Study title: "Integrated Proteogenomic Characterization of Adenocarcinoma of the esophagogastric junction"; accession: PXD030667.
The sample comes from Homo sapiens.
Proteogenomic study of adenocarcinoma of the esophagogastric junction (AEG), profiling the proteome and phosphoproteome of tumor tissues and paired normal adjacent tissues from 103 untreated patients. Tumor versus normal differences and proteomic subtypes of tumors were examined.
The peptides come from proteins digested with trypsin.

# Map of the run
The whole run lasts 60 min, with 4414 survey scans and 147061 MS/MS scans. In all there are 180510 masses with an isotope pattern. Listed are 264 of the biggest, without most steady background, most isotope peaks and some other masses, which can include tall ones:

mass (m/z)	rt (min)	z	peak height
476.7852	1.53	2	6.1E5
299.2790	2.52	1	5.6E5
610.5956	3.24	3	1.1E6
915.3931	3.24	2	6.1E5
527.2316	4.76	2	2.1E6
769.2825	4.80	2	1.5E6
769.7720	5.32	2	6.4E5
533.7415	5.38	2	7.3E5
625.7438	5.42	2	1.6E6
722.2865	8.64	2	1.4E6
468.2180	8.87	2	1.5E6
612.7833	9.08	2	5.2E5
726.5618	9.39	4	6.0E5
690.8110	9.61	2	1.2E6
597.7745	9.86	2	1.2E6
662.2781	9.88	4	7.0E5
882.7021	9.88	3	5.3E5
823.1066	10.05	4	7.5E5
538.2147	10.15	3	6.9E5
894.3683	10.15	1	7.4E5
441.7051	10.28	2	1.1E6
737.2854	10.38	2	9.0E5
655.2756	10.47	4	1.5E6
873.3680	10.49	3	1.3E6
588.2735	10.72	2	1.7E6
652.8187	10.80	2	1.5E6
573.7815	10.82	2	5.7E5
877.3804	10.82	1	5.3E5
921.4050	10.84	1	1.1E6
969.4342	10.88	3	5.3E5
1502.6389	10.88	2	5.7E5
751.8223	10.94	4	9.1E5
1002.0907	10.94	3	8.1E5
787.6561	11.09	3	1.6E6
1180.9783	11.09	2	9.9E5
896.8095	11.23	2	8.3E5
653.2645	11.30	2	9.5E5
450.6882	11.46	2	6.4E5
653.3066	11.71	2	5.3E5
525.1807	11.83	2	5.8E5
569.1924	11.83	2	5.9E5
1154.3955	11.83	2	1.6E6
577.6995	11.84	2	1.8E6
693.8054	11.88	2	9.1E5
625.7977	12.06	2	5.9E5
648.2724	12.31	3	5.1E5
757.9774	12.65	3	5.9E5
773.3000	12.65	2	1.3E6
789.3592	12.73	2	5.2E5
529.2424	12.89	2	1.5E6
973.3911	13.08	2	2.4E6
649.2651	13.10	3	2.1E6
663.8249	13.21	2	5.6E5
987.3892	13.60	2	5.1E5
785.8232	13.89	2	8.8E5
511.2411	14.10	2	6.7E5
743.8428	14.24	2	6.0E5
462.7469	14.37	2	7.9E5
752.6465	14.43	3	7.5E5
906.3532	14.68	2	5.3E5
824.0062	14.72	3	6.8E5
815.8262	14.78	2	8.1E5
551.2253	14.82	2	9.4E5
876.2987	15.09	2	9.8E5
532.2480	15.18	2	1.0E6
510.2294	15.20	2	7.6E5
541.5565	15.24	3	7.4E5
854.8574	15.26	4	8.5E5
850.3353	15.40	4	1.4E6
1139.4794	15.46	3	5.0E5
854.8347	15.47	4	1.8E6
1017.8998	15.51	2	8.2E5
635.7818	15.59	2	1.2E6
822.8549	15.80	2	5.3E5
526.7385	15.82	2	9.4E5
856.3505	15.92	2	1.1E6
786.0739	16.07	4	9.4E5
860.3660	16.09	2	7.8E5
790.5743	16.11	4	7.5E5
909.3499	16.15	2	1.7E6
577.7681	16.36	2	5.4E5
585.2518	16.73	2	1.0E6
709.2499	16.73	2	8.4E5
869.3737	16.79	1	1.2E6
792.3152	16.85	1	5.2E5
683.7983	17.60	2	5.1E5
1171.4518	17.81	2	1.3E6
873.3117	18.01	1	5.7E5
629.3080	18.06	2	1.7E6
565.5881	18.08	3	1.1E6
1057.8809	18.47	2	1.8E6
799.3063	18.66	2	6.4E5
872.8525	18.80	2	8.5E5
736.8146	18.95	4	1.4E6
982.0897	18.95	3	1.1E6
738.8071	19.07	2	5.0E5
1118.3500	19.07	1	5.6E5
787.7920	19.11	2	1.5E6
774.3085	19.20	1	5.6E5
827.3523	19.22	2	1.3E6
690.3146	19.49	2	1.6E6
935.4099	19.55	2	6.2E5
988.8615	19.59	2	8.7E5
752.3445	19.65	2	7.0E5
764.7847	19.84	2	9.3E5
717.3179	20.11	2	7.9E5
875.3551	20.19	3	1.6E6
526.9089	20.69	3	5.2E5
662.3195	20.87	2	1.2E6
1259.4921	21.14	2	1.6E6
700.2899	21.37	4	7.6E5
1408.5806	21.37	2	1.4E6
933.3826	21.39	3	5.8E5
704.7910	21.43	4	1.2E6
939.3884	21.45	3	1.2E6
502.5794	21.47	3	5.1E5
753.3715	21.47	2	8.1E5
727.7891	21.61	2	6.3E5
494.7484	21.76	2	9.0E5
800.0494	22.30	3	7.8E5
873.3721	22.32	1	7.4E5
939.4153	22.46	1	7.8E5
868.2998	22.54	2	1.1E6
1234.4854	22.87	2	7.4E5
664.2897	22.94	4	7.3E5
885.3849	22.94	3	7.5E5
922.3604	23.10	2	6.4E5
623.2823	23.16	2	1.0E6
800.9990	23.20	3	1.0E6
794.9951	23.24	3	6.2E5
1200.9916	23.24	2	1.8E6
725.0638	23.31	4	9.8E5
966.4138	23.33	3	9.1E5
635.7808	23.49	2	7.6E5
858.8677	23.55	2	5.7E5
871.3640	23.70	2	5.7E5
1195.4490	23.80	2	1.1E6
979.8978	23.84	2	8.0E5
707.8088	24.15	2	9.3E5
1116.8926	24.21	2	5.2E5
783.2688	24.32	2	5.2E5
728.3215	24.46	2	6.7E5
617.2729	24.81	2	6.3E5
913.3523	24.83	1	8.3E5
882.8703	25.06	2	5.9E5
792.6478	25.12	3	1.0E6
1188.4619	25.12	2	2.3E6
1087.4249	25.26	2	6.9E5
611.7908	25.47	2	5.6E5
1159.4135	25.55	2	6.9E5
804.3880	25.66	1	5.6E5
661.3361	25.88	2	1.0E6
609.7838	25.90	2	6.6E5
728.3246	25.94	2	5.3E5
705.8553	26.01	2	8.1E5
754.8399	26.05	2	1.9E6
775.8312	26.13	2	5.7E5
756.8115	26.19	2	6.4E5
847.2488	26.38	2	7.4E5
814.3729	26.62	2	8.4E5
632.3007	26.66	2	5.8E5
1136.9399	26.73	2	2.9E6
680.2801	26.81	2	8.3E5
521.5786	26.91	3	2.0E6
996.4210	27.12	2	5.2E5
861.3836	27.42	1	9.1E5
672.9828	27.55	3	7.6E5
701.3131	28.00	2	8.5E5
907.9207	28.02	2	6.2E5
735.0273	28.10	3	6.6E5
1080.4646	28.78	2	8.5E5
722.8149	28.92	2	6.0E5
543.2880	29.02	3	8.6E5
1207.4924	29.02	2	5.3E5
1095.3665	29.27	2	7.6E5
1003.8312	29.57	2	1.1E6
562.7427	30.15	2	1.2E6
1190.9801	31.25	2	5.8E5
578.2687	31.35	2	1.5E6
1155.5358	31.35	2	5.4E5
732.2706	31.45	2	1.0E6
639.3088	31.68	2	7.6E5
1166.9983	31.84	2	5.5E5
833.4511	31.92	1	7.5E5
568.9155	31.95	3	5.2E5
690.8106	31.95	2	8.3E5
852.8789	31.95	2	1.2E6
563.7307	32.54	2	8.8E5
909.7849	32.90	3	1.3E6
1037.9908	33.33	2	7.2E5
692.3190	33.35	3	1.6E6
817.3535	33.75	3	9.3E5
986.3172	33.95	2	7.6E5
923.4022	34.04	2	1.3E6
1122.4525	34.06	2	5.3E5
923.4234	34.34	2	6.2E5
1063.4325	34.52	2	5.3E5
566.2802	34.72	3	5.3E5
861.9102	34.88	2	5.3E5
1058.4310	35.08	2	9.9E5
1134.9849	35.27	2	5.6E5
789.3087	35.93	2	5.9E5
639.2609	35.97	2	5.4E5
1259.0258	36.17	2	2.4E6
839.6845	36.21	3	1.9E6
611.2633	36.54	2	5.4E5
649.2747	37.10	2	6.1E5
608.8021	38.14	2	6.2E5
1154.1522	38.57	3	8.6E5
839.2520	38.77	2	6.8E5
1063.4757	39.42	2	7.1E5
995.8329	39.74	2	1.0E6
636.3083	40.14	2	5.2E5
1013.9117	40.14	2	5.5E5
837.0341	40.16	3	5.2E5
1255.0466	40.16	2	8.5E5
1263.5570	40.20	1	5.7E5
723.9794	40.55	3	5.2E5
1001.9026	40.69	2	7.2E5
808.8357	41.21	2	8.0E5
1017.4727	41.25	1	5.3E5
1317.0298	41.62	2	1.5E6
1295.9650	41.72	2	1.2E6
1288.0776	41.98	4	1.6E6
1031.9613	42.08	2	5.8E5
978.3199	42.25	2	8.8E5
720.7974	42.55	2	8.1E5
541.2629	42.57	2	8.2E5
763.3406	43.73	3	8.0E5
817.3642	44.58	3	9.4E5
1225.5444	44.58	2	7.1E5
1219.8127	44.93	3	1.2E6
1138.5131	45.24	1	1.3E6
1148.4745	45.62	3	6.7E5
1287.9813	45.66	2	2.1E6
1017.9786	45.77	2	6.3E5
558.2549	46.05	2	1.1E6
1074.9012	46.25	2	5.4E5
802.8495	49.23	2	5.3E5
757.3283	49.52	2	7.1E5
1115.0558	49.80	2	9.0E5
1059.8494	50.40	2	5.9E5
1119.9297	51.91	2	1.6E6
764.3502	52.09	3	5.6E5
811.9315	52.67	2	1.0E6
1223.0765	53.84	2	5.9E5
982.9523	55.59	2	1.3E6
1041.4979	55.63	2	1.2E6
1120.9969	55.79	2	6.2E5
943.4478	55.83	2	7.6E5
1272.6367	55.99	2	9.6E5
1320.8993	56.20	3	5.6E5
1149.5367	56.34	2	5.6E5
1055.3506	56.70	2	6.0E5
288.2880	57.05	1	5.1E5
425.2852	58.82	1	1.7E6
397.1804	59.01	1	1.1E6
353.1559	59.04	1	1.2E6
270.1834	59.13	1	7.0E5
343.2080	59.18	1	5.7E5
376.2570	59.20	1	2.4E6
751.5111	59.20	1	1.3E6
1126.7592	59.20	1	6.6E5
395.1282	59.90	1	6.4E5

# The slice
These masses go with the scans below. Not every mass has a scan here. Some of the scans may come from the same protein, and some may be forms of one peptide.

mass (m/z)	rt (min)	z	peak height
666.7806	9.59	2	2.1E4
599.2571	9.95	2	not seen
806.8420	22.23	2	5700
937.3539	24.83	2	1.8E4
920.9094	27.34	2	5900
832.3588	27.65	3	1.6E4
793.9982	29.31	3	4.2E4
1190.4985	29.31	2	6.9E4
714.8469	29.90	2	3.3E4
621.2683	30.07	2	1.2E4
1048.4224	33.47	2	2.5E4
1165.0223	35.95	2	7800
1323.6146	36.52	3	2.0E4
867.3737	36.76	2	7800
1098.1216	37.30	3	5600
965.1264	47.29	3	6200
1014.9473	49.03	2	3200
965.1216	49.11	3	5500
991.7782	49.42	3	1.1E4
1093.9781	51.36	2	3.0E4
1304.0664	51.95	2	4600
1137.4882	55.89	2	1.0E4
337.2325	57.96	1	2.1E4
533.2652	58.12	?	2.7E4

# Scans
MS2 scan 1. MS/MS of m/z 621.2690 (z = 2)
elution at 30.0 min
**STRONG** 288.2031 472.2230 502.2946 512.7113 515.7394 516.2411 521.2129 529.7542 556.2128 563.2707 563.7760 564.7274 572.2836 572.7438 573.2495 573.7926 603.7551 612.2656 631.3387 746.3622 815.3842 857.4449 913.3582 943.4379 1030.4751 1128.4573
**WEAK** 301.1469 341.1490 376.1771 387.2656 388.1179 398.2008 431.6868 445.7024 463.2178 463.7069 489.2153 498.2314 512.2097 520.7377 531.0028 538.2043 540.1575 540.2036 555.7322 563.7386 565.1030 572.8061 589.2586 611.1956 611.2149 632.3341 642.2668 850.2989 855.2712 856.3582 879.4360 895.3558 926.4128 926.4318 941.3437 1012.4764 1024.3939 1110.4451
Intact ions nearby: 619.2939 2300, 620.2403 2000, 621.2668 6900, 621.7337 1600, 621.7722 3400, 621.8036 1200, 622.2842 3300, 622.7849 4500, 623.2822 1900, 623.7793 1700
Proposed peptides: {"LSQS[+79.9663]DEDVIR": "99%"}
Source protein: WD repeat-containing protein 26 (WDR26, Q9H7D7)
Ions assigned:
913.3582: y7+
815.3842: y7-H3PO4+
564.7274: y9++
572.2836: p-H3PO4++
746.3622: y6+
521.2129: y8++
943.4379: y8-H3PO4+
502.2946: y4+
516.2411: y9-H3PO4++ M+1
612.2656: p-H2O++
515.7394: y9-H3PO4++
1030.4751: y9-H3PO4+
631.3387: y5+
1128.4573: y9+
556.2128: y9-NH3++
472.2230: y8-H3PO4++
288.2031: y2+
855.2712: b7+
398.2008: b4-H3PO4+
1110.4451: y9-H2O+
512.2097: y8-H2O++
642.2668: b6-H3PO4+
1024.3939: y8-NH3+
895.3558: y7-H2O+
555.7322: y9-H2O++
387.2656: y3+
856.3582: b8-H3PO4+
611.1956: b5+

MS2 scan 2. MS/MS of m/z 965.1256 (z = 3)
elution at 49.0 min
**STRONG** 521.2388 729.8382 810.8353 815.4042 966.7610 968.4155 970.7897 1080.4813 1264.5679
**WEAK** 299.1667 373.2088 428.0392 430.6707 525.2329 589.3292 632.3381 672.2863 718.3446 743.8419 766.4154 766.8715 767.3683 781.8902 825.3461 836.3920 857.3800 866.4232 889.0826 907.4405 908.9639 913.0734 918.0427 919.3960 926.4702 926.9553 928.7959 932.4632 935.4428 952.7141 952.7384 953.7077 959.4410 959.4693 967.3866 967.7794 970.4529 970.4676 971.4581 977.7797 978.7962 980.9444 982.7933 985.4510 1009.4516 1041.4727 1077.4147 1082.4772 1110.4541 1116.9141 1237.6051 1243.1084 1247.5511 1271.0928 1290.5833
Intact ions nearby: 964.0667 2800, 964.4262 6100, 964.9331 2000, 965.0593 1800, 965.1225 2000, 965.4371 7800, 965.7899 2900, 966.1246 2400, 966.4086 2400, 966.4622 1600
Proposed peptides: {"EVHDELEDLPSPPPPLSPPPTTS[+79.9663]PHK": "50%", "EVHDELEDLPSPPPPLSPPPTT[+79.9663]SPHK": "5%", "EVHDELEDLPSPPPPLSPPPT[+79.9663]TSPHK": "5%"}
Positional isomers that this scan does not fully resolve.
Source protein: Gephyrin (GPHN, Q9NQX3), if the peptide is right
Ions assigned (top candidate):
815.4042: y15++
1264.5679: b11+
521.2388: y9++
1080.4813: b9+
729.8382: b13++
718.3446: y13++
1041.4727: y9+
767.3683: y14++ M+1
766.4154: y15-H3PO4++
967.3866: b8+
926.9553: b17++
766.8715: y14++
589.3292: int. PPPPLS
889.0826: y24+++
907.4405: y17++
959.4410: p-NH3+++
932.4632: p-H3PO4+++

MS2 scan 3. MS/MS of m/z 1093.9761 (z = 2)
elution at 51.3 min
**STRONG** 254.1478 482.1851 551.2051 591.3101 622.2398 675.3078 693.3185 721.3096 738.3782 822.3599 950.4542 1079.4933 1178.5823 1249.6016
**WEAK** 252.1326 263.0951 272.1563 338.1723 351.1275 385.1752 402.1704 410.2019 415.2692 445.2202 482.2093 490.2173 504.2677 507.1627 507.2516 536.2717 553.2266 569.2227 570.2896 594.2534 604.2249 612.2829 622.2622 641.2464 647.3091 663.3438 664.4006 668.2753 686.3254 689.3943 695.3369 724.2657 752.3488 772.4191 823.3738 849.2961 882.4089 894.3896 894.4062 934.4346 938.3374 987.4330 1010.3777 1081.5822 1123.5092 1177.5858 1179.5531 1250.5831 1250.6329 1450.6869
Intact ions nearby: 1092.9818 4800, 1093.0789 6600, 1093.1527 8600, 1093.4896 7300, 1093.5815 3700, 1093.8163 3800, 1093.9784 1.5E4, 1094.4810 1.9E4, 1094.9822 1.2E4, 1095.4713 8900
Proposed peptides: {"ASLSS[+79.9663]PDAEAVEPDFSSIER": "70%", "ASLS[+79.9663]SPDAEAVEPDFSSIER": "20%"}
Positional isomers that this scan does not fully resolve.
Source protein: Inverted formin-2 (INF2, Q27J81)
Ions assigned (top candidate):
950.4542: y8+
1079.4933: y9+
738.3782: y6+
1249.6016: y11+
254.1478: b3-H2O+
1178.5823: y10+
591.3101: y5+
938.3374: b9+
504.2677: y4+
272.1563: b3+

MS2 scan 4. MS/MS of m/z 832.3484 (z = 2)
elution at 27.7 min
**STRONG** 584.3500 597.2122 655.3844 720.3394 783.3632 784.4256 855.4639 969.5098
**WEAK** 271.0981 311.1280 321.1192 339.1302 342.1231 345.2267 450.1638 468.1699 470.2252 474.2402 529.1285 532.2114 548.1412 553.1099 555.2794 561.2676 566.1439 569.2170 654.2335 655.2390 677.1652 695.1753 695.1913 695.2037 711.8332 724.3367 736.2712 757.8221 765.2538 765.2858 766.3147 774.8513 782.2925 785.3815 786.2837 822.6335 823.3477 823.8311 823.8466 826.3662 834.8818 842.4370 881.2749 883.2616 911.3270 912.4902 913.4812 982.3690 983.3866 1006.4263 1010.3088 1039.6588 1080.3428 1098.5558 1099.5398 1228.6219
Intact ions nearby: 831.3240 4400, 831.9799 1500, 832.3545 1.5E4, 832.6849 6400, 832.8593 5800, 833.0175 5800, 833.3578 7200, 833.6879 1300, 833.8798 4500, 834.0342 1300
Proposed peptides: {"GS[+79.9663]PDEEGGAEAPAAGIR": "99%"}
Source protein: Synemin (SYNM, O15061)
Ions assigned:
783.3632: p-H3PO4++
584.3500: y6+
969.5098: y11+
720.3394: y15++
655.3844: y7+
597.2122: b6-H3PO4+
784.4256: y8+
855.4639: y9+
1098.5558: y12+
468.1699: b5-H3PO4+
566.1439: b5+
912.4902: y10+
982.3690: b11-H3PO4+
782.2925: b9-H3PO4+
654.2335: b7-H3PO4+
911.3270: b10-H3PO4+
339.1302: b4-H3PO4+
695.1913: b6+
823.8311: p-NH3++
823.8466: p-H2O++ M+1
711.8332: y15-NH3++
548.1412: b5-H2O+
823.3477: p-H2O++
1080.3428: b11+
345.2267: y3+

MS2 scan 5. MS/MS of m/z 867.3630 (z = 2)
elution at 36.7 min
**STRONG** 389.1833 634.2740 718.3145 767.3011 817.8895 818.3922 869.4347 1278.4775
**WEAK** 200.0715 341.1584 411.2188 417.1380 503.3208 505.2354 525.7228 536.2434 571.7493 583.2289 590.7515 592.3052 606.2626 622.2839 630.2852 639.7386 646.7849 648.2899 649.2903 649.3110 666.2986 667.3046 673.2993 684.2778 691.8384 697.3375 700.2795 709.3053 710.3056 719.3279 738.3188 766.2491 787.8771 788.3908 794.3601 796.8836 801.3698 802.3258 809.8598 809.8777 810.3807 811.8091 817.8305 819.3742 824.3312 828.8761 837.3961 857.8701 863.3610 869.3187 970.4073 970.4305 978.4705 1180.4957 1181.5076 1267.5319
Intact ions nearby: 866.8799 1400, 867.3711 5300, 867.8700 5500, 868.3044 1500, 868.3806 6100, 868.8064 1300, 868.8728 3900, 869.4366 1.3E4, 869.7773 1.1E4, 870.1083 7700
Proposed peptides: {"SLPASPSTS[+79.9663]DFC[+57.0215]QTR": "25%", "SLPASPS[+79.9663]TSDFC[+57.0215]QTR": "15%", "SLPASPST[+79.9663]SDFC[+57.0215]QTR": "10%", "SLPASPSTSDFC[+57.0215]QT[+79.9663]R": "10%"}
Positional isomers that this scan does not fully resolve.
Source protein: Afadin- and alpha-actinin-binding protein (SSX2IP, Q9Y2D8), if the peptide is right
Ions assigned (top candidate):
767.3011: y13++
718.3145: y13-H3PO4++
1278.4775: y10+
634.2740: y11-H3PO4++
639.7386: y10++
590.7515: y10-H3PO4++
1267.5319: y11-H3PO4+
1180.4957: y10-H3PO4+

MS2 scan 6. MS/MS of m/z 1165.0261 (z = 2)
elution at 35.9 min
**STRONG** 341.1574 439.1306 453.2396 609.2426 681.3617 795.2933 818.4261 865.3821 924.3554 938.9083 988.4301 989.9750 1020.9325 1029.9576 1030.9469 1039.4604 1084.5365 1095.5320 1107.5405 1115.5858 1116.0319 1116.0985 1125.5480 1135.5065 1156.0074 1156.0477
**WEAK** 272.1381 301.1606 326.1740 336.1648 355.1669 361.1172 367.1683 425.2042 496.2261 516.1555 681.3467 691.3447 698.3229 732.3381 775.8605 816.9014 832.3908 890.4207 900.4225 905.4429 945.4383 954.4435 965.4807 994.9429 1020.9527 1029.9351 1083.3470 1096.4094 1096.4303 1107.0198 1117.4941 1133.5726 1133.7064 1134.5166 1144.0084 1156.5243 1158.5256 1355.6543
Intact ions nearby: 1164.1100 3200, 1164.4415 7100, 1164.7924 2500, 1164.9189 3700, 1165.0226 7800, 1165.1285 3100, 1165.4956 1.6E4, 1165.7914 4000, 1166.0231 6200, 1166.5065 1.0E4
Proposed peptides: {"GRSC[+57.0215]SSLAPGDTTC[+57.0215]PGPHSQTR": "50%"}
Source protein: SCO-spondin (SSPOP, A2VEC9), if the peptide is right
Ions assigned:
1156.0074: p-H2O++
1039.4604: y9+
301.1606: b3+
1156.5243: p-NH3++

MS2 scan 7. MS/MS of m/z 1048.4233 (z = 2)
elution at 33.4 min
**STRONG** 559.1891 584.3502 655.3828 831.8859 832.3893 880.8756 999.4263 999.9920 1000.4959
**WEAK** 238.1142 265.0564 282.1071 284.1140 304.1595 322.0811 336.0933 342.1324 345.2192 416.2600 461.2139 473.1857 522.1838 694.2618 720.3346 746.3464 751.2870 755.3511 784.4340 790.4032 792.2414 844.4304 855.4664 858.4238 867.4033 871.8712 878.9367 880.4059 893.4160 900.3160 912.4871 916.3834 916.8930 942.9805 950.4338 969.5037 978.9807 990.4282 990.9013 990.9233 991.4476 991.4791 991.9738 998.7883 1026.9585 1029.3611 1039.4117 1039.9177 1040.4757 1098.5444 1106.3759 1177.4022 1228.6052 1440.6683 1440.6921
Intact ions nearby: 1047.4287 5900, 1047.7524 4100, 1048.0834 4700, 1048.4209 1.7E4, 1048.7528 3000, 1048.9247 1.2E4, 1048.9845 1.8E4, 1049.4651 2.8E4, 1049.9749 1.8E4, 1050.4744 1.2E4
Relative to scan 4, the neutral mass is about 432.15 Da heavier. Shared peaks include that scan's y6+, y7+, y8+, y9+, y10+, y11+, y12+ and y15++.
Proposed peptides: {"S[+79.9663]PAPGS[+79.9663]PDEEGGAEAPAAGIR": "99%"}
Source protein: Synemin (SYNM, O15061)
Ions assigned:
880.8756: y18++
999.4263: p-H3PO4++
584.3502: y6+
832.3893: y18-H3PO4++ M+1
559.1891: b6-H3PO4+
655.3828: y7+
831.8859: y18-H3PO4++
784.4340: y8+
916.8930: y19++ M+1
969.5037: y11+
336.0933: b3+
916.3834: y19++
1039.9177: p-NH3++
867.4033: y19-H3PO4++
912.4871: y10+
871.8712: y18-H2O++
238.1142: b3-H3PO4+
1039.4117: p-H2O++
720.3346: y15++
1029.3611: b10-H3PO4+
1098.5444: y12+
855.4664: y9+
900.3160: b9-H3PO4+
345.2192: y3+
265.0564: b2+
416.2600: y4+

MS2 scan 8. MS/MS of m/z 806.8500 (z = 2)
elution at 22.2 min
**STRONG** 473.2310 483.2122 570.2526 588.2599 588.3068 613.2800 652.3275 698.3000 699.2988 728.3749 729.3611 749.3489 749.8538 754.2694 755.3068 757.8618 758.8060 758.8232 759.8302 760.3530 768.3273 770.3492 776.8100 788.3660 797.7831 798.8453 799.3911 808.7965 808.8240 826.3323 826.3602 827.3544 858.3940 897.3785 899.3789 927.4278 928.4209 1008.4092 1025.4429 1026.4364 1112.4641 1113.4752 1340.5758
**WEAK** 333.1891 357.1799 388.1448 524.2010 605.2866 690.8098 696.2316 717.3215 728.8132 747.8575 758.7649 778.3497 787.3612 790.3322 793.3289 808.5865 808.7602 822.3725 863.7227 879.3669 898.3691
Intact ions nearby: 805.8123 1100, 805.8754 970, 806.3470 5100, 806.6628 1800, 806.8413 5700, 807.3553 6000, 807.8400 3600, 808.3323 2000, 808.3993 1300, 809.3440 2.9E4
Proposed peptides: {"SAGGDLSQAAS[+79.9663]PTGASR": "99%"}
Source protein: Synemin (SYNM, O15061)
Ions assigned:
757.8618: p-H3PO4++
588.3068: y6+
897.3785: y9+
755.3068: y7+
858.3940: b10+
483.2122: b6-H2O+
1008.4092: y10-NH3+
826.3323: y8+
728.3749: y8-H3PO4+
799.3911: y9-H3PO4+
1112.4641: y11+
613.2800: y12++
1025.4429: y10+
588.2599: b7+
699.2988: y14++
698.3000: b8-H2O+
570.2526: b7-H2O+
1340.5758: y13+
927.4278: b11-H3PO4+
388.1448: b5+
787.3612: b9+
879.3669: y9-H2O+
333.1891: y3+

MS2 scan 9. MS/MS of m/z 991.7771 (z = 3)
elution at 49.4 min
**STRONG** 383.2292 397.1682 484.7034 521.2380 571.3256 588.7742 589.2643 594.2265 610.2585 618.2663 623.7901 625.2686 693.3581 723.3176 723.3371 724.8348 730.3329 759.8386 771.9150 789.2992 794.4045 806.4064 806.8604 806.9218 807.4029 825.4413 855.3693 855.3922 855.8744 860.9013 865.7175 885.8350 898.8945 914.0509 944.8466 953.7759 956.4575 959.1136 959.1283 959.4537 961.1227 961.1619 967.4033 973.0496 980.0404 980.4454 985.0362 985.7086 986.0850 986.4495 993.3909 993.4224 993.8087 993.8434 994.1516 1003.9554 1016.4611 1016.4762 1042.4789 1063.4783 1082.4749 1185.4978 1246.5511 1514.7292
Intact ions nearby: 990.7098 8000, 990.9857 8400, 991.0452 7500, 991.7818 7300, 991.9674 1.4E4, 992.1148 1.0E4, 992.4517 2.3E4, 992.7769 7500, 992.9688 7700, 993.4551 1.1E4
Proposed peptides: {"EVHDELEDLPSPPPPLS[+79.9663]PPPTTS[+79.9663]PHK": "70%", "EVHDELEDLPSPPPPLS[+79.9663]PPPTT[+79.9663]SPHK": "5%", "EVHDELEDLPSPPPPLS[+79.9663]PPPT[+79.9663]TSPHK": "5%"}
Positional isomers that this scan does not fully resolve.
Source protein: Gephyrin (GPHN, Q9NQX3)
Ions assigned (top candidate):
855.3922: y15++
521.2380: y9++
806.8604: y14++
967.4033: b8+
898.8945: y16++
623.7901: b11-H2O++
723.3371: b6+
589.2643: b10++
1003.9554: y18++
806.4064: y15-H3PO4++
959.1283: p-H3PO4+++
1246.5511: b11-H2O+
1514.7292: y14-H3PO4+
610.2585: b5+

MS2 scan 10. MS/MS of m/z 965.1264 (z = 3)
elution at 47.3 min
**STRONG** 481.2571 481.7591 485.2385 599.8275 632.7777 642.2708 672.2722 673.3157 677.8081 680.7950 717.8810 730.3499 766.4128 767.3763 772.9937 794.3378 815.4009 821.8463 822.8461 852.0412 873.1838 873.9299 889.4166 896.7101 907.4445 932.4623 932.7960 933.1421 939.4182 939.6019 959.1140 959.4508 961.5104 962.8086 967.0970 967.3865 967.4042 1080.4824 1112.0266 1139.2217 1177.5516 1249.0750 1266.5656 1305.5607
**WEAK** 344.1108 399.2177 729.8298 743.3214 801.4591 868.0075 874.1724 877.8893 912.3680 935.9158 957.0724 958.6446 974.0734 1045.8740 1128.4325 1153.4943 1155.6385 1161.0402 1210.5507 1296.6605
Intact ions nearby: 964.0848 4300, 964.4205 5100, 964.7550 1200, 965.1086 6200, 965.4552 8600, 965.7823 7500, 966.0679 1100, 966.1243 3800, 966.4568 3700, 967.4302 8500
Proposed peptides: {"EVHDELEDLPSPPPPLS[+79.9663]PPPTTSPHK": "90%"}
Source protein: Gephyrin (GPHN, Q9NQX3)
Ions assigned:
815.4009: y15++
959.4508: p-NH3+++
1080.4824: b9+
717.8810: y14-H3PO4++
961.5104: y9+
967.4042: b8+
766.4128: y15-H3PO4++
932.4623: p-H3PO4+++
959.1140: p-H2O+++
907.4445: y17++
632.7777: b11++
1177.5516: b10+
481.2571: y9++
729.8298: b13++

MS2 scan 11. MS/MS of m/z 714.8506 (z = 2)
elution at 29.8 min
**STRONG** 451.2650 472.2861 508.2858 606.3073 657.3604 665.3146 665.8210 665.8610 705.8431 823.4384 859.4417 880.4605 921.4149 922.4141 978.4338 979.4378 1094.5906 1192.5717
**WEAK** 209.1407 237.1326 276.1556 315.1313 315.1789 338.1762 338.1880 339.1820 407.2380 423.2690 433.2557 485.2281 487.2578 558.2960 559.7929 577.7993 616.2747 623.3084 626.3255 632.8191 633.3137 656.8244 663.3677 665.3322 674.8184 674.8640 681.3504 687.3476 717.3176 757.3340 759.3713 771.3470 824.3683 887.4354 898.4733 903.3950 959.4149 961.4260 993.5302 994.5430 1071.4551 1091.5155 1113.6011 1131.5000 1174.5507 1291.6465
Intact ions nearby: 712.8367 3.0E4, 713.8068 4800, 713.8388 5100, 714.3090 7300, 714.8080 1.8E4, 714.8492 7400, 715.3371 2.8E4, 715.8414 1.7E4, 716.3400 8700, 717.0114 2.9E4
Proposed peptides: {"HVTLGPGQS[+79.9663]PLSR": "99%"}
Source protein: Synemin (SYNM, O15061)
Ions assigned:
665.8610: p-H3PO4++
1192.5717: y11+
979.4378: y9+ M+1
880.4605: y9-H3PO4+
978.4338: y9+
472.2861: y4+
508.2858: b5+
1094.5906: y11-H3PO4+
705.8431: p-H2O++
823.4384: y8-H3PO4+
451.2650: b4+
859.4417: b9-H3PO4+
922.4141: y8+ M+1
921.4149: y8+
209.1407: a2+
1091.5155: y10+
237.1326: b2+
824.3683: y7+
1291.6465: y12+
903.3950: y8-H2O+
961.4260: y9-NH3+
433.2557: b4-H2O+
993.5302: y10-H3PO4+
1174.5507: y11-H2O+
423.2690: a4+
338.1880: b3+
Likely also present: AFGPGLQGGSAGSPAR, charge 2, m/z 715.36; its peaks: y5+ 487.2578, y6+ 558.2960, y9+ 759.3713, y10+ 887.4354

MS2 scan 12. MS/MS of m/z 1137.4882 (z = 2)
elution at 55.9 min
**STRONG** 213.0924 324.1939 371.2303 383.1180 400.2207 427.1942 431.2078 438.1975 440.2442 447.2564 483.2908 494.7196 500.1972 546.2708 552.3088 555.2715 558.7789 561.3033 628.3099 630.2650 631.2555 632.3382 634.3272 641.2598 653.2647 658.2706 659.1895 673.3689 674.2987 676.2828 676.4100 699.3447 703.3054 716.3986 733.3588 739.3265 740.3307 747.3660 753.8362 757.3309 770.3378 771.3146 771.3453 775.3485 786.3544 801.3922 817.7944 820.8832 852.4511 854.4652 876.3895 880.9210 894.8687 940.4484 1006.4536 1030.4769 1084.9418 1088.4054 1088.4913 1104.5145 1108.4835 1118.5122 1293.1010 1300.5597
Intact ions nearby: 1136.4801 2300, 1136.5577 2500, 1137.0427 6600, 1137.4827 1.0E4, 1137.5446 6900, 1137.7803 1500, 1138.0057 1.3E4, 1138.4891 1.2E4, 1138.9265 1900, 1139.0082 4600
Proposed peptides: {"VDDSTGTVIS[+79.9663]DVEEDAGELSR": "90%"}
Source protein: Afadin- and alpha-actinin-binding protein (SSX2IP, Q9Y2D8)
Ions assigned:
775.3485: b8+
757.3309: b8-H2O+
658.2706: b7-H2O+
500.1972: b5-H2O+
747.3660: y7+
561.3033: y5+
676.2828: b7+
1088.4913: p-H3PO4++
632.3382: y6+
1104.5145: y10+
371.2303: int. GTVI
801.3922: y15-H3PO4++

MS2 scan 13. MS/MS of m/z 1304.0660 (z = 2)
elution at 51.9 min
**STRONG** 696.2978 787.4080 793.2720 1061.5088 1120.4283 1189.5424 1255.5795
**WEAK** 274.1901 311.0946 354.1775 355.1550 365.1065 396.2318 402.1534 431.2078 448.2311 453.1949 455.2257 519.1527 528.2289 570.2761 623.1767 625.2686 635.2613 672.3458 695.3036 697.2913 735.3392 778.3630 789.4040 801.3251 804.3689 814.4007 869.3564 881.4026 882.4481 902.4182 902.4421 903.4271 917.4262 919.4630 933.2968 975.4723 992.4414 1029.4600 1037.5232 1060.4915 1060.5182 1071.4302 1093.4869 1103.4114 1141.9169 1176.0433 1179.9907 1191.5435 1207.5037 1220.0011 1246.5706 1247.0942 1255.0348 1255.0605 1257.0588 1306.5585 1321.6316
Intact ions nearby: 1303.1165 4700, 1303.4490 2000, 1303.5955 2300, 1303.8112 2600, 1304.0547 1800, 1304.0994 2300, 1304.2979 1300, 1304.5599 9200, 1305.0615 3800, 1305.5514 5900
Proposed peptides: {"LGPQDS[+79.9663]DPTEANLESADPELC[+57.0215]IR": "85%", "LGPQDSDPT[+79.9663]EANLESADPELC[+57.0215]IR": "5%"}
Positional isomers that this scan does not fully resolve.
Source protein: Inverted formin-2 (INF2, Q27J81)
Ions assigned (top candidate):
787.4080: y6+
793.2720: b7+
1189.5424: y10+
1120.4283: b10+
902.4421: y7+
448.2311: y3+
1207.5037: b12-H3PO4+
695.3036: b7-H3PO4+
1093.4869: b11-H3PO4+
396.2318: b4+
1103.4114: b10-NH3+
431.2078: y3-NH3+
1255.0605: p-H3PO4++
1060.5182: y9+
672.3458: y5-H2O+

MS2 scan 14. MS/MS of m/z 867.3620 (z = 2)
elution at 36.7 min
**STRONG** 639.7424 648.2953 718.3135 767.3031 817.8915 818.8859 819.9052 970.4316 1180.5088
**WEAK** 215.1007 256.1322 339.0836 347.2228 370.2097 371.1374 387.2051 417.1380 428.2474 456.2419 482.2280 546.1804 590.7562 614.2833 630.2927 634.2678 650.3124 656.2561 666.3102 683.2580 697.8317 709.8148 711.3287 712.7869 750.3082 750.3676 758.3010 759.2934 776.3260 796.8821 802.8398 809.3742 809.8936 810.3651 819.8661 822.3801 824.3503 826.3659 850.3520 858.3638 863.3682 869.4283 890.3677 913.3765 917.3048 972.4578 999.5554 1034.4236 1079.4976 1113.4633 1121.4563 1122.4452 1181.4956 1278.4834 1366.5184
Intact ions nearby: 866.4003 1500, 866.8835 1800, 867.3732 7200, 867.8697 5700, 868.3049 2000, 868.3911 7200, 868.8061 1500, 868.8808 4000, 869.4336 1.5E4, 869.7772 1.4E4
Proposed peptides: {"SLPASPS[+79.9663]TSDFC[+57.0215]QTR": "60%", "SLPASPST[+79.9663]SDFC[+57.0215]QTR": "25%"}
Positional isomers that this scan does not fully resolve.
Source protein: Afadin- and alpha-actinin-binding protein (SSX2IP, Q9Y2D8)
Ions assigned (top candidate):
767.3031: y13++
718.3135: y13-H3PO4++
639.7424: y10++
1180.5088: y10-H3PO4+
858.3638: p-H2O++
758.3010: y13-H2O++
590.7562: y10-H3PO4++
890.3677: b9-H2O+
711.3287: y5+
456.2419: b5+
634.2678: y11-H3PO4++
1278.4834: y10+
683.2580: y11++
913.3765: y7+
428.2474: a5+
826.3659: y6+
387.2051: y3-NH3+

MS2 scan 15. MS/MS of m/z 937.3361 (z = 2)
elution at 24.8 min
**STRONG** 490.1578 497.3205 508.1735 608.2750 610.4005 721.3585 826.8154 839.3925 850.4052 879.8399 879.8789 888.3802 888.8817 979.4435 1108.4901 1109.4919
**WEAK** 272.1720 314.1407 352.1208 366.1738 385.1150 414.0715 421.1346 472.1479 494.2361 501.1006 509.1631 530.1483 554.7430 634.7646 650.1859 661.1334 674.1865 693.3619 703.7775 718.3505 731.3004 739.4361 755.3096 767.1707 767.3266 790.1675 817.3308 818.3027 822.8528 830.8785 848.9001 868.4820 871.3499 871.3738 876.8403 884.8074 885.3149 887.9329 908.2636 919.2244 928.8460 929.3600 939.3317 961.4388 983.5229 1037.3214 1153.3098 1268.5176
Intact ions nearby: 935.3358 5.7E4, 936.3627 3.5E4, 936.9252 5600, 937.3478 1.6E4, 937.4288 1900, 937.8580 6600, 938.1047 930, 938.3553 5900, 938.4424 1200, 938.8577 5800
Proposed peptides: {"IDHQNIEEEC[+57.0215]SS[+79.9663]MDS": "60%", "IDHQNIEEEC[+57.0215]SSMDS[+79.9663]": "30%", "IDHQNIEEEC[+57.0215]S[+79.9663]SMDS": "10%"}
Positional isomers that this scan does not fully resolve.
Source protein: WD repeat-containing protein 26 (WDR26, Q9H7D7)
Ions assigned (top candidate):
721.3585: b6+
850.4052: b7+
1109.4919: b9+ M+1
608.2750: b5+
979.4435: b8+
1108.4901: b9+
508.1735: y5-H3PO4+
1268.5176: b10+
634.7646: b10++
693.3619: a6+
421.1346: y4-H3PO4+
885.3149: b14++ M+1
1153.3098: y9+
414.0715: int. S[+79.9663]MD
366.1738: b3+
884.8074: b14++
961.4388: b8-H2O+
818.3027: b13-H2O++
352.1208: y3+
494.2361: b4+
554.7430: b9++
501.1006: y4-H2O+

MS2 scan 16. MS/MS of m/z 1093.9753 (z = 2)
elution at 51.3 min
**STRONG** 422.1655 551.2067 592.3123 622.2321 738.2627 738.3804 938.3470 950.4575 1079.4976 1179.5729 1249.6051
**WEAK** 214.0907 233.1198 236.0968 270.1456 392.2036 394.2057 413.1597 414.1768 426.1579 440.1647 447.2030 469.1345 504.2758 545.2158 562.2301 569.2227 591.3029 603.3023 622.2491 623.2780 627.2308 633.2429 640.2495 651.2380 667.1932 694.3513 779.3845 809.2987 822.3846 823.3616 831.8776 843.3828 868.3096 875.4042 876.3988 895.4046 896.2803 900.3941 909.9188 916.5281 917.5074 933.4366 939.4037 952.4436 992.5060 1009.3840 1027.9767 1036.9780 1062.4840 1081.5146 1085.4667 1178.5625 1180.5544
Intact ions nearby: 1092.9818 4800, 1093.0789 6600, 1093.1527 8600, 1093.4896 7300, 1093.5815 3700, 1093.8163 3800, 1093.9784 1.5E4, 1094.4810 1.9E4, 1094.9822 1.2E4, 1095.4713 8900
Proposed peptides: {"ASLSS[+79.9663]PDAEAVEPDFSSIER": "70%", "ASLS[+79.9663]SPDAEAVEPDFSSIER": "15%"}
Positional isomers that this scan does not fully resolve.
Source protein: Inverted formin-2 (INF2, Q27J81)
Ions assigned (top candidate):
950.4575: y8+
1079.4976: y9+
1249.6051: y11+
738.2627: b7+
738.3804: y6+
1179.5729: y10+ M+1
938.3470: b9+
1178.5625: y10+
504.2758: y4+
591.3029: y5+
933.4366: y8-NH3+
1009.3840: b10+
822.3846: y15-H2O++
1062.4840: y9-NH3+
1085.4667: p-NH3++
809.2987: b8+

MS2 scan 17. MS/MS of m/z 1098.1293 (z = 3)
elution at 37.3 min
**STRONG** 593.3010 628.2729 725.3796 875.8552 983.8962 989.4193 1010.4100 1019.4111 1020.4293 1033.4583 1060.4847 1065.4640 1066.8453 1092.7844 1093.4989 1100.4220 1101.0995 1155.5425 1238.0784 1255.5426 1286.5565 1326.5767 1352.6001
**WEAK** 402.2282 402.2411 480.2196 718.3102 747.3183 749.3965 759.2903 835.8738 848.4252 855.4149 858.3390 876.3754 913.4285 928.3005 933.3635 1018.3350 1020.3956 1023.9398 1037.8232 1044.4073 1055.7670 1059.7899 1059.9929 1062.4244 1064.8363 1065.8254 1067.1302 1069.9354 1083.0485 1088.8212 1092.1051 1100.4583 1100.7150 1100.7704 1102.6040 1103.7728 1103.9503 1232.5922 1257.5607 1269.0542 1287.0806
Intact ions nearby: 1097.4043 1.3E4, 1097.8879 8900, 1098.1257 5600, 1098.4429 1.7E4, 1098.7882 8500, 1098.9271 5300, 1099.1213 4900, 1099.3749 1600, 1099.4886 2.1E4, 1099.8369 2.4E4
Proposed peptides: {"GARPPAAGPGGDEDEDEEDTAPES[+79.9663]ALDTSLDK": "30%", "GARPPAAGPGGDEDEDEEDTAPESALDTS[+79.9663]LDK": "20%", "GARPPAAGPGGDEDEDEEDTAPESALDT[+79.9663]SLDK": "10%"}
Positional isomers that this scan does not fully resolve.
Source protein: Inverted formin-2 (INF2, Q27J81), if the peptide is right
Ions assigned (top candidate):
1019.4111: b21++
1255.5426: y11+
628.2729: y11++
1326.5767: y12+
875.8552: b18++
983.8962: b20++
1010.4100: b21-H2O++
1065.4640: p-H3PO4+++
933.3635: b19++

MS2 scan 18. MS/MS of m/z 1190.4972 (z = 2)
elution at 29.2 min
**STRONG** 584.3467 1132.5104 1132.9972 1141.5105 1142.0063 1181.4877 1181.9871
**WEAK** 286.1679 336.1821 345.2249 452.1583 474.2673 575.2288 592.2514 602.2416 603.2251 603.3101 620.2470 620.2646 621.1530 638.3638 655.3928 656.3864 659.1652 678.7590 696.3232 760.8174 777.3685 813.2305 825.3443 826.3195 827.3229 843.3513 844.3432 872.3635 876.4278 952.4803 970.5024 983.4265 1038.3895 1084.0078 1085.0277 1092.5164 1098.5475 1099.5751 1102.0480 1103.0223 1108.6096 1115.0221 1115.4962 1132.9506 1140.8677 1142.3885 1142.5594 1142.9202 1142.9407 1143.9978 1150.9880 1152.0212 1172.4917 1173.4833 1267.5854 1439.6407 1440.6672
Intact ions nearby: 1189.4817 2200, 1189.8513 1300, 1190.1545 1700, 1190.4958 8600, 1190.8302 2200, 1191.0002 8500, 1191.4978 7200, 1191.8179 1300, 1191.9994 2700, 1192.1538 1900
Against scan 7, this peptide measures about 284.15 Da heavier. Recurring here: scan 7's y3+, y6+, y7+ and y12+. Shifted by that mass: that scan's b3+ to 620.2470 (b5+ here).
Proposed peptides: {"QRS[+79.9663]PAPGS[+79.9663]PDEEGGAEAPAAGIR": "90%"}
Source protein: Synemin (SYNM, O15061)
Ions assigned:
1181.9871: p-NH3++
1142.0063: p-H3PO4++ M+1
1181.4877: p-H2O++
584.3467: y6+
1141.5105: p-H3PO4++
620.2470: b5+
603.2251: b5-NH3+
843.3513: b8-H3PO4+
655.3928: y7+
602.2416: b5-H2O+
452.1583: b3+
1098.5475: y12+
1038.3895: b9+
345.2249: y3+
872.3635: y18-NH3++
1439.6407: y15+
638.3638: y7-NH3+
952.4803: y11-NH3+

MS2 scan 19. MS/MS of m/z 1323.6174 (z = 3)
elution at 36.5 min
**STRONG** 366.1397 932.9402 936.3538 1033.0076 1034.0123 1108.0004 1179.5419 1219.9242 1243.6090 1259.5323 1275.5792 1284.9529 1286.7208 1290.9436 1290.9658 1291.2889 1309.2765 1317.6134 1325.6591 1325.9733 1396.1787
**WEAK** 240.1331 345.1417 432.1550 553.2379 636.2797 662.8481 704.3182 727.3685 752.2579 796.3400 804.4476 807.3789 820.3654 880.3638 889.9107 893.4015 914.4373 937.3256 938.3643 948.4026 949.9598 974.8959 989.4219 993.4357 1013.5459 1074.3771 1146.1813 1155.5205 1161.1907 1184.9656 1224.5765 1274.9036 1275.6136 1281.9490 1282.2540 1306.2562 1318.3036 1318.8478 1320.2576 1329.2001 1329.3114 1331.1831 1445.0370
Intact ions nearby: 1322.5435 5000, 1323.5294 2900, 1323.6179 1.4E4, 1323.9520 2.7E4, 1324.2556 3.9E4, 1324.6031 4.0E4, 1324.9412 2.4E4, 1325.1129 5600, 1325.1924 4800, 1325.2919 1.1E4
Proposed peptides: {"GSS[+79.9663]PQNTTTPKPSVEGQQPAAAAAC[+57.0215]EPVDHAQSESILK": "45%", "GS[+79.9663]SPQNTTTPKPSVEGQQPAAAAAC[+57.0215]EPVDHAQSESILK": "10%"}
Positional isomers that this scan does not fully resolve.
Source protein: Inverted formin-2 (INF2, Q27J81), if the peptide is right
Ions assigned (top candidate):
1290.9658: p-H3PO4+++
1219.9242: y35+++
1033.0076: y20++
936.3538: b9-H2O+
1259.5323: b12-NH3+
1317.6134: p-H2O+++
1108.0004: b22++
553.2379: b6-H3PO4+
804.4476: y7+
752.2579: b7+
937.3256: b9-NH3+
796.3400: b15++
880.3638: b17-NH3++

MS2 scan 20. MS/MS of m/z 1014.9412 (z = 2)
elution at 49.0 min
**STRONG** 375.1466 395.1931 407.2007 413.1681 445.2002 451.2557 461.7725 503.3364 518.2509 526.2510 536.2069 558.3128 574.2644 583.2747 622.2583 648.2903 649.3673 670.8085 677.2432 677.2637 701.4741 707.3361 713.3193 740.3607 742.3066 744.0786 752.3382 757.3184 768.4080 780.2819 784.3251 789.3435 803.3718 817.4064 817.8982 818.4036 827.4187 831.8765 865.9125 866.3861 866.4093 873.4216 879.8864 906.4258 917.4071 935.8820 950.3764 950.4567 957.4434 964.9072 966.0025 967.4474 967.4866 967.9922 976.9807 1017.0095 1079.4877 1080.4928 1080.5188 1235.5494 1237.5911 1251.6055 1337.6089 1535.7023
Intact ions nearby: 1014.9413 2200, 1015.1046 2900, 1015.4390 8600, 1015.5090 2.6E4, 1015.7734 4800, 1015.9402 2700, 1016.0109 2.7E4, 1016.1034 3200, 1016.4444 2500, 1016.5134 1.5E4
Proposed peptides: {"LSS[+79.9663]PDAEAVEPDFSSIER": "30%", "LS[+79.9663]SPDAEAVEPDFSSIER": "5%"}
Positional isomers that this scan does not fully resolve.
Source protein: Inverted formin-2 (INF2, Q27J81), if the peptide is right
Ions assigned (top candidate):
950.4567: y8+
950.3764: b9+
780.2819: b7+
866.4093: y16-H3PO4++ M+1
1079.4877: y9+
865.9125: y16-H3PO4++

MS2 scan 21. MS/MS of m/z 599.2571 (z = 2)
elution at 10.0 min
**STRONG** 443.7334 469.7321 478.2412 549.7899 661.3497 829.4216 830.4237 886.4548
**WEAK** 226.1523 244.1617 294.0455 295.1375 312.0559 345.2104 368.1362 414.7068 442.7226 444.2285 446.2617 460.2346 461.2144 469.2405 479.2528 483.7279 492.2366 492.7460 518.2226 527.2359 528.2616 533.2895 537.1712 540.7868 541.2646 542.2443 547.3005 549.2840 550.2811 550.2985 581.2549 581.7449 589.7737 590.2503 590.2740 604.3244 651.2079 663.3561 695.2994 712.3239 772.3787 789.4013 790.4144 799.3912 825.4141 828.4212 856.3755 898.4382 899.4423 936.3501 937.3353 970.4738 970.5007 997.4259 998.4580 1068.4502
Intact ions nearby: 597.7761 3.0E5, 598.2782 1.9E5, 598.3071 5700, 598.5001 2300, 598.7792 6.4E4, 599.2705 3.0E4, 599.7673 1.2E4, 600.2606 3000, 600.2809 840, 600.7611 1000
Proposed peptides: {"GSS[+79.9663]PQNTTTPK": "98%"}
Source protein: Inverted formin-2 (INF2, Q27J81)
Ions assigned:
478.2412: y9-H3PO4++
886.4548: y8+
661.3497: y6+
443.7334: y8++
312.0559: b3+
590.2503: p-H2O++
550.2811: p-H3PO4++
789.4013: y7+
244.1617: y2+
446.2617: y4+
345.2104: y3+
936.3501: b9-H2O+
294.0455: b3-H2O+
527.2359: y9++
547.3005: y5+
772.3787: y7-NH3+
518.2226: y9-H2O++
537.1712: b5+
226.1523: y2-H2O+
856.3755: b9-H3PO4+
651.2079: b6+
937.3353: b9-NH3+

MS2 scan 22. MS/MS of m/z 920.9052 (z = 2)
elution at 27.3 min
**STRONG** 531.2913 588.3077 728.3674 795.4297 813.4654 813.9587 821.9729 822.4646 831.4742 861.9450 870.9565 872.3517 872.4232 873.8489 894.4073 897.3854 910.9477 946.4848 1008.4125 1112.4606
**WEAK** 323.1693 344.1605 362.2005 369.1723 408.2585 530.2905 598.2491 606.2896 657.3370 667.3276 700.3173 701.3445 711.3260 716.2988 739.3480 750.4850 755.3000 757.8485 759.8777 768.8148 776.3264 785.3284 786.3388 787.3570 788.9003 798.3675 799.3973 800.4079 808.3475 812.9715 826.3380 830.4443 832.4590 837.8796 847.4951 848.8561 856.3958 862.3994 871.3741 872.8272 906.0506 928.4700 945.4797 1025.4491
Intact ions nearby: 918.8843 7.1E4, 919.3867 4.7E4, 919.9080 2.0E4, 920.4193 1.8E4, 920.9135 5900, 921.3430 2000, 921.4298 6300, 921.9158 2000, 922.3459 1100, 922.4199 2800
Against scan 8, the neutral mass is about 228.11 Da heavier. Shared peaks include scan 8's y6+, y7+, y8+, y9+, y10+ and y11+.
Proposed peptides: {"EVSAGGDLSQAAS[+79.9663]PTGASR": "90%"}
Source protein: Synemin (SYNM, O15061)
Ions assigned:
1008.4125: y10-NH3+
588.3077: y6+
1112.4606: y11+
897.3854: y9+
728.3674: y8-H3PO4+
711.3260: b8-H2O+
808.3475: y8-H2O+
798.3675: b9-H2O+
755.3000: y7+
598.2491: b7-H2O+
757.8485: y17-H3PO4++
369.1723: b4-H2O+
1025.4491: y10+
856.3958: y18++
657.3370: y7-H3PO4+
799.3973: y9-H3PO4+
826.3380: y8+

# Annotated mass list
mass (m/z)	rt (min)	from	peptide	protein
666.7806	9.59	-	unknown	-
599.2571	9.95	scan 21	GSS[+79.9663]PQNTTTPK	INF2
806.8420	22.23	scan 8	SAGGDLSQAAS[+79.9663]PTGASR	SYNM
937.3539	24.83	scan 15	IDHQNIEEEC[+57.0215]SS[+79.9663]MDS (site uncertain)	WDR26
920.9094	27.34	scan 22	EVSAGGDLSQAAS[+79.9663]PTGASR	SYNM
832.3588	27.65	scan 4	GS[+79.9663]PDEEGGAEAPAAGIR	SYNM
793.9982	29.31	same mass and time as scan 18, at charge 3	QRS[+79.9663]PAPGS[+79.9663]PDEEGGAEAPAAGIR	SYNM
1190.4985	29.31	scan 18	QRS[+79.9663]PAPGS[+79.9663]PDEEGGAEAPAAGIR	SYNM
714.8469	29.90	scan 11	HVTLGPGQS[+79.9663]PLSR	SYNM
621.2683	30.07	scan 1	LSQS[+79.9663]DEDVIR	WDR26
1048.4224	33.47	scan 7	S[+79.9663]PAPGS[+79.9663]PDEEGGAEAPAAGIR	SYNM
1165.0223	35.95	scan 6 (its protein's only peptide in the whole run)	GRSC[+57.0215]SSLAPGDTTC[+57.0215]PGPHSQTR (uncertain)	SSPOP, if the peptide is right (rests on one peptide)
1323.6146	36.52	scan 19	GSS[+79.9663]PQNTTTPKPSVEGQQPAAAAAC[+57.0215]EPVDHAQSESILK (only a guess)	INF2, if the peptide is right
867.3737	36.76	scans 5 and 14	SLPASPS[+79.9663]TSDFC[+57.0215]QTR (site uncertain)	SSX2IP
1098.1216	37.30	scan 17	GARPPAAGPGGDEDEDEEDTAPES[+79.9663]ALDTSLDK (only a guess)	INF2, if the peptide is right
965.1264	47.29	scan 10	EVHDELEDLPSPPPPLS[+79.9663]PPPTTSPHK	GPHN
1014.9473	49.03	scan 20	LSS[+79.9663]PDAEAVEPDFSSIER (only a guess)	INF2, if the peptide is right
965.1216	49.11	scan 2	EVHDELEDLPSPPPPLSPPPTTS[+79.9663]PHK (only a guess)	GPHN, if the peptide is right
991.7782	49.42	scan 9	EVHDELEDLPSPPPPLS[+79.9663]PPPTTS[+79.9663]PHK (site uncertain)	GPHN
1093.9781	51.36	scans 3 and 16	ASLSS[+79.9663]PDAEAVEPDFSSIER (site uncertain)	INF2
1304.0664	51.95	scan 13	LGPQDS[+79.9663]DPTEANLESADPELC[+57.0215]IR (site uncertain)	INF2
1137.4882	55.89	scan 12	VDDSTGTVIS[+79.9663]DVEEDAGELSR	SSX2IP
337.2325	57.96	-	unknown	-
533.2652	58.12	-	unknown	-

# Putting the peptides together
- Scans 1 and 15: 2 peptides of WD repeat-containing protein 26 (WDR26, Q9H7D7). These scans cover residues 120-129 and 647-661 of its 661 residues.
- Scans 3, 13, 16 and 21: 3 peptides of Inverted formin-2 (INF2, Q27J81). These scans cover residues 18-40, 370-380 and 585-604 of its 1249 residues. Scans 17, 19 and 20 may belong here too.
- Scans 4, 7, 8, 11, 18 and 22: 6 peptides of Synemin (SYNM, O15061). These scans cover residues 1042-1064, 1151-1169 and 1173-1185 of its 1565 residues.
- Scans 12 and 14: 2 peptides of Afadin- and alpha-actinin-binding protein (SSX2IP, Q9Y2D8). These scans cover residues 303-323 and 536-550 of its 614 residues. Scan 5 may belong here too.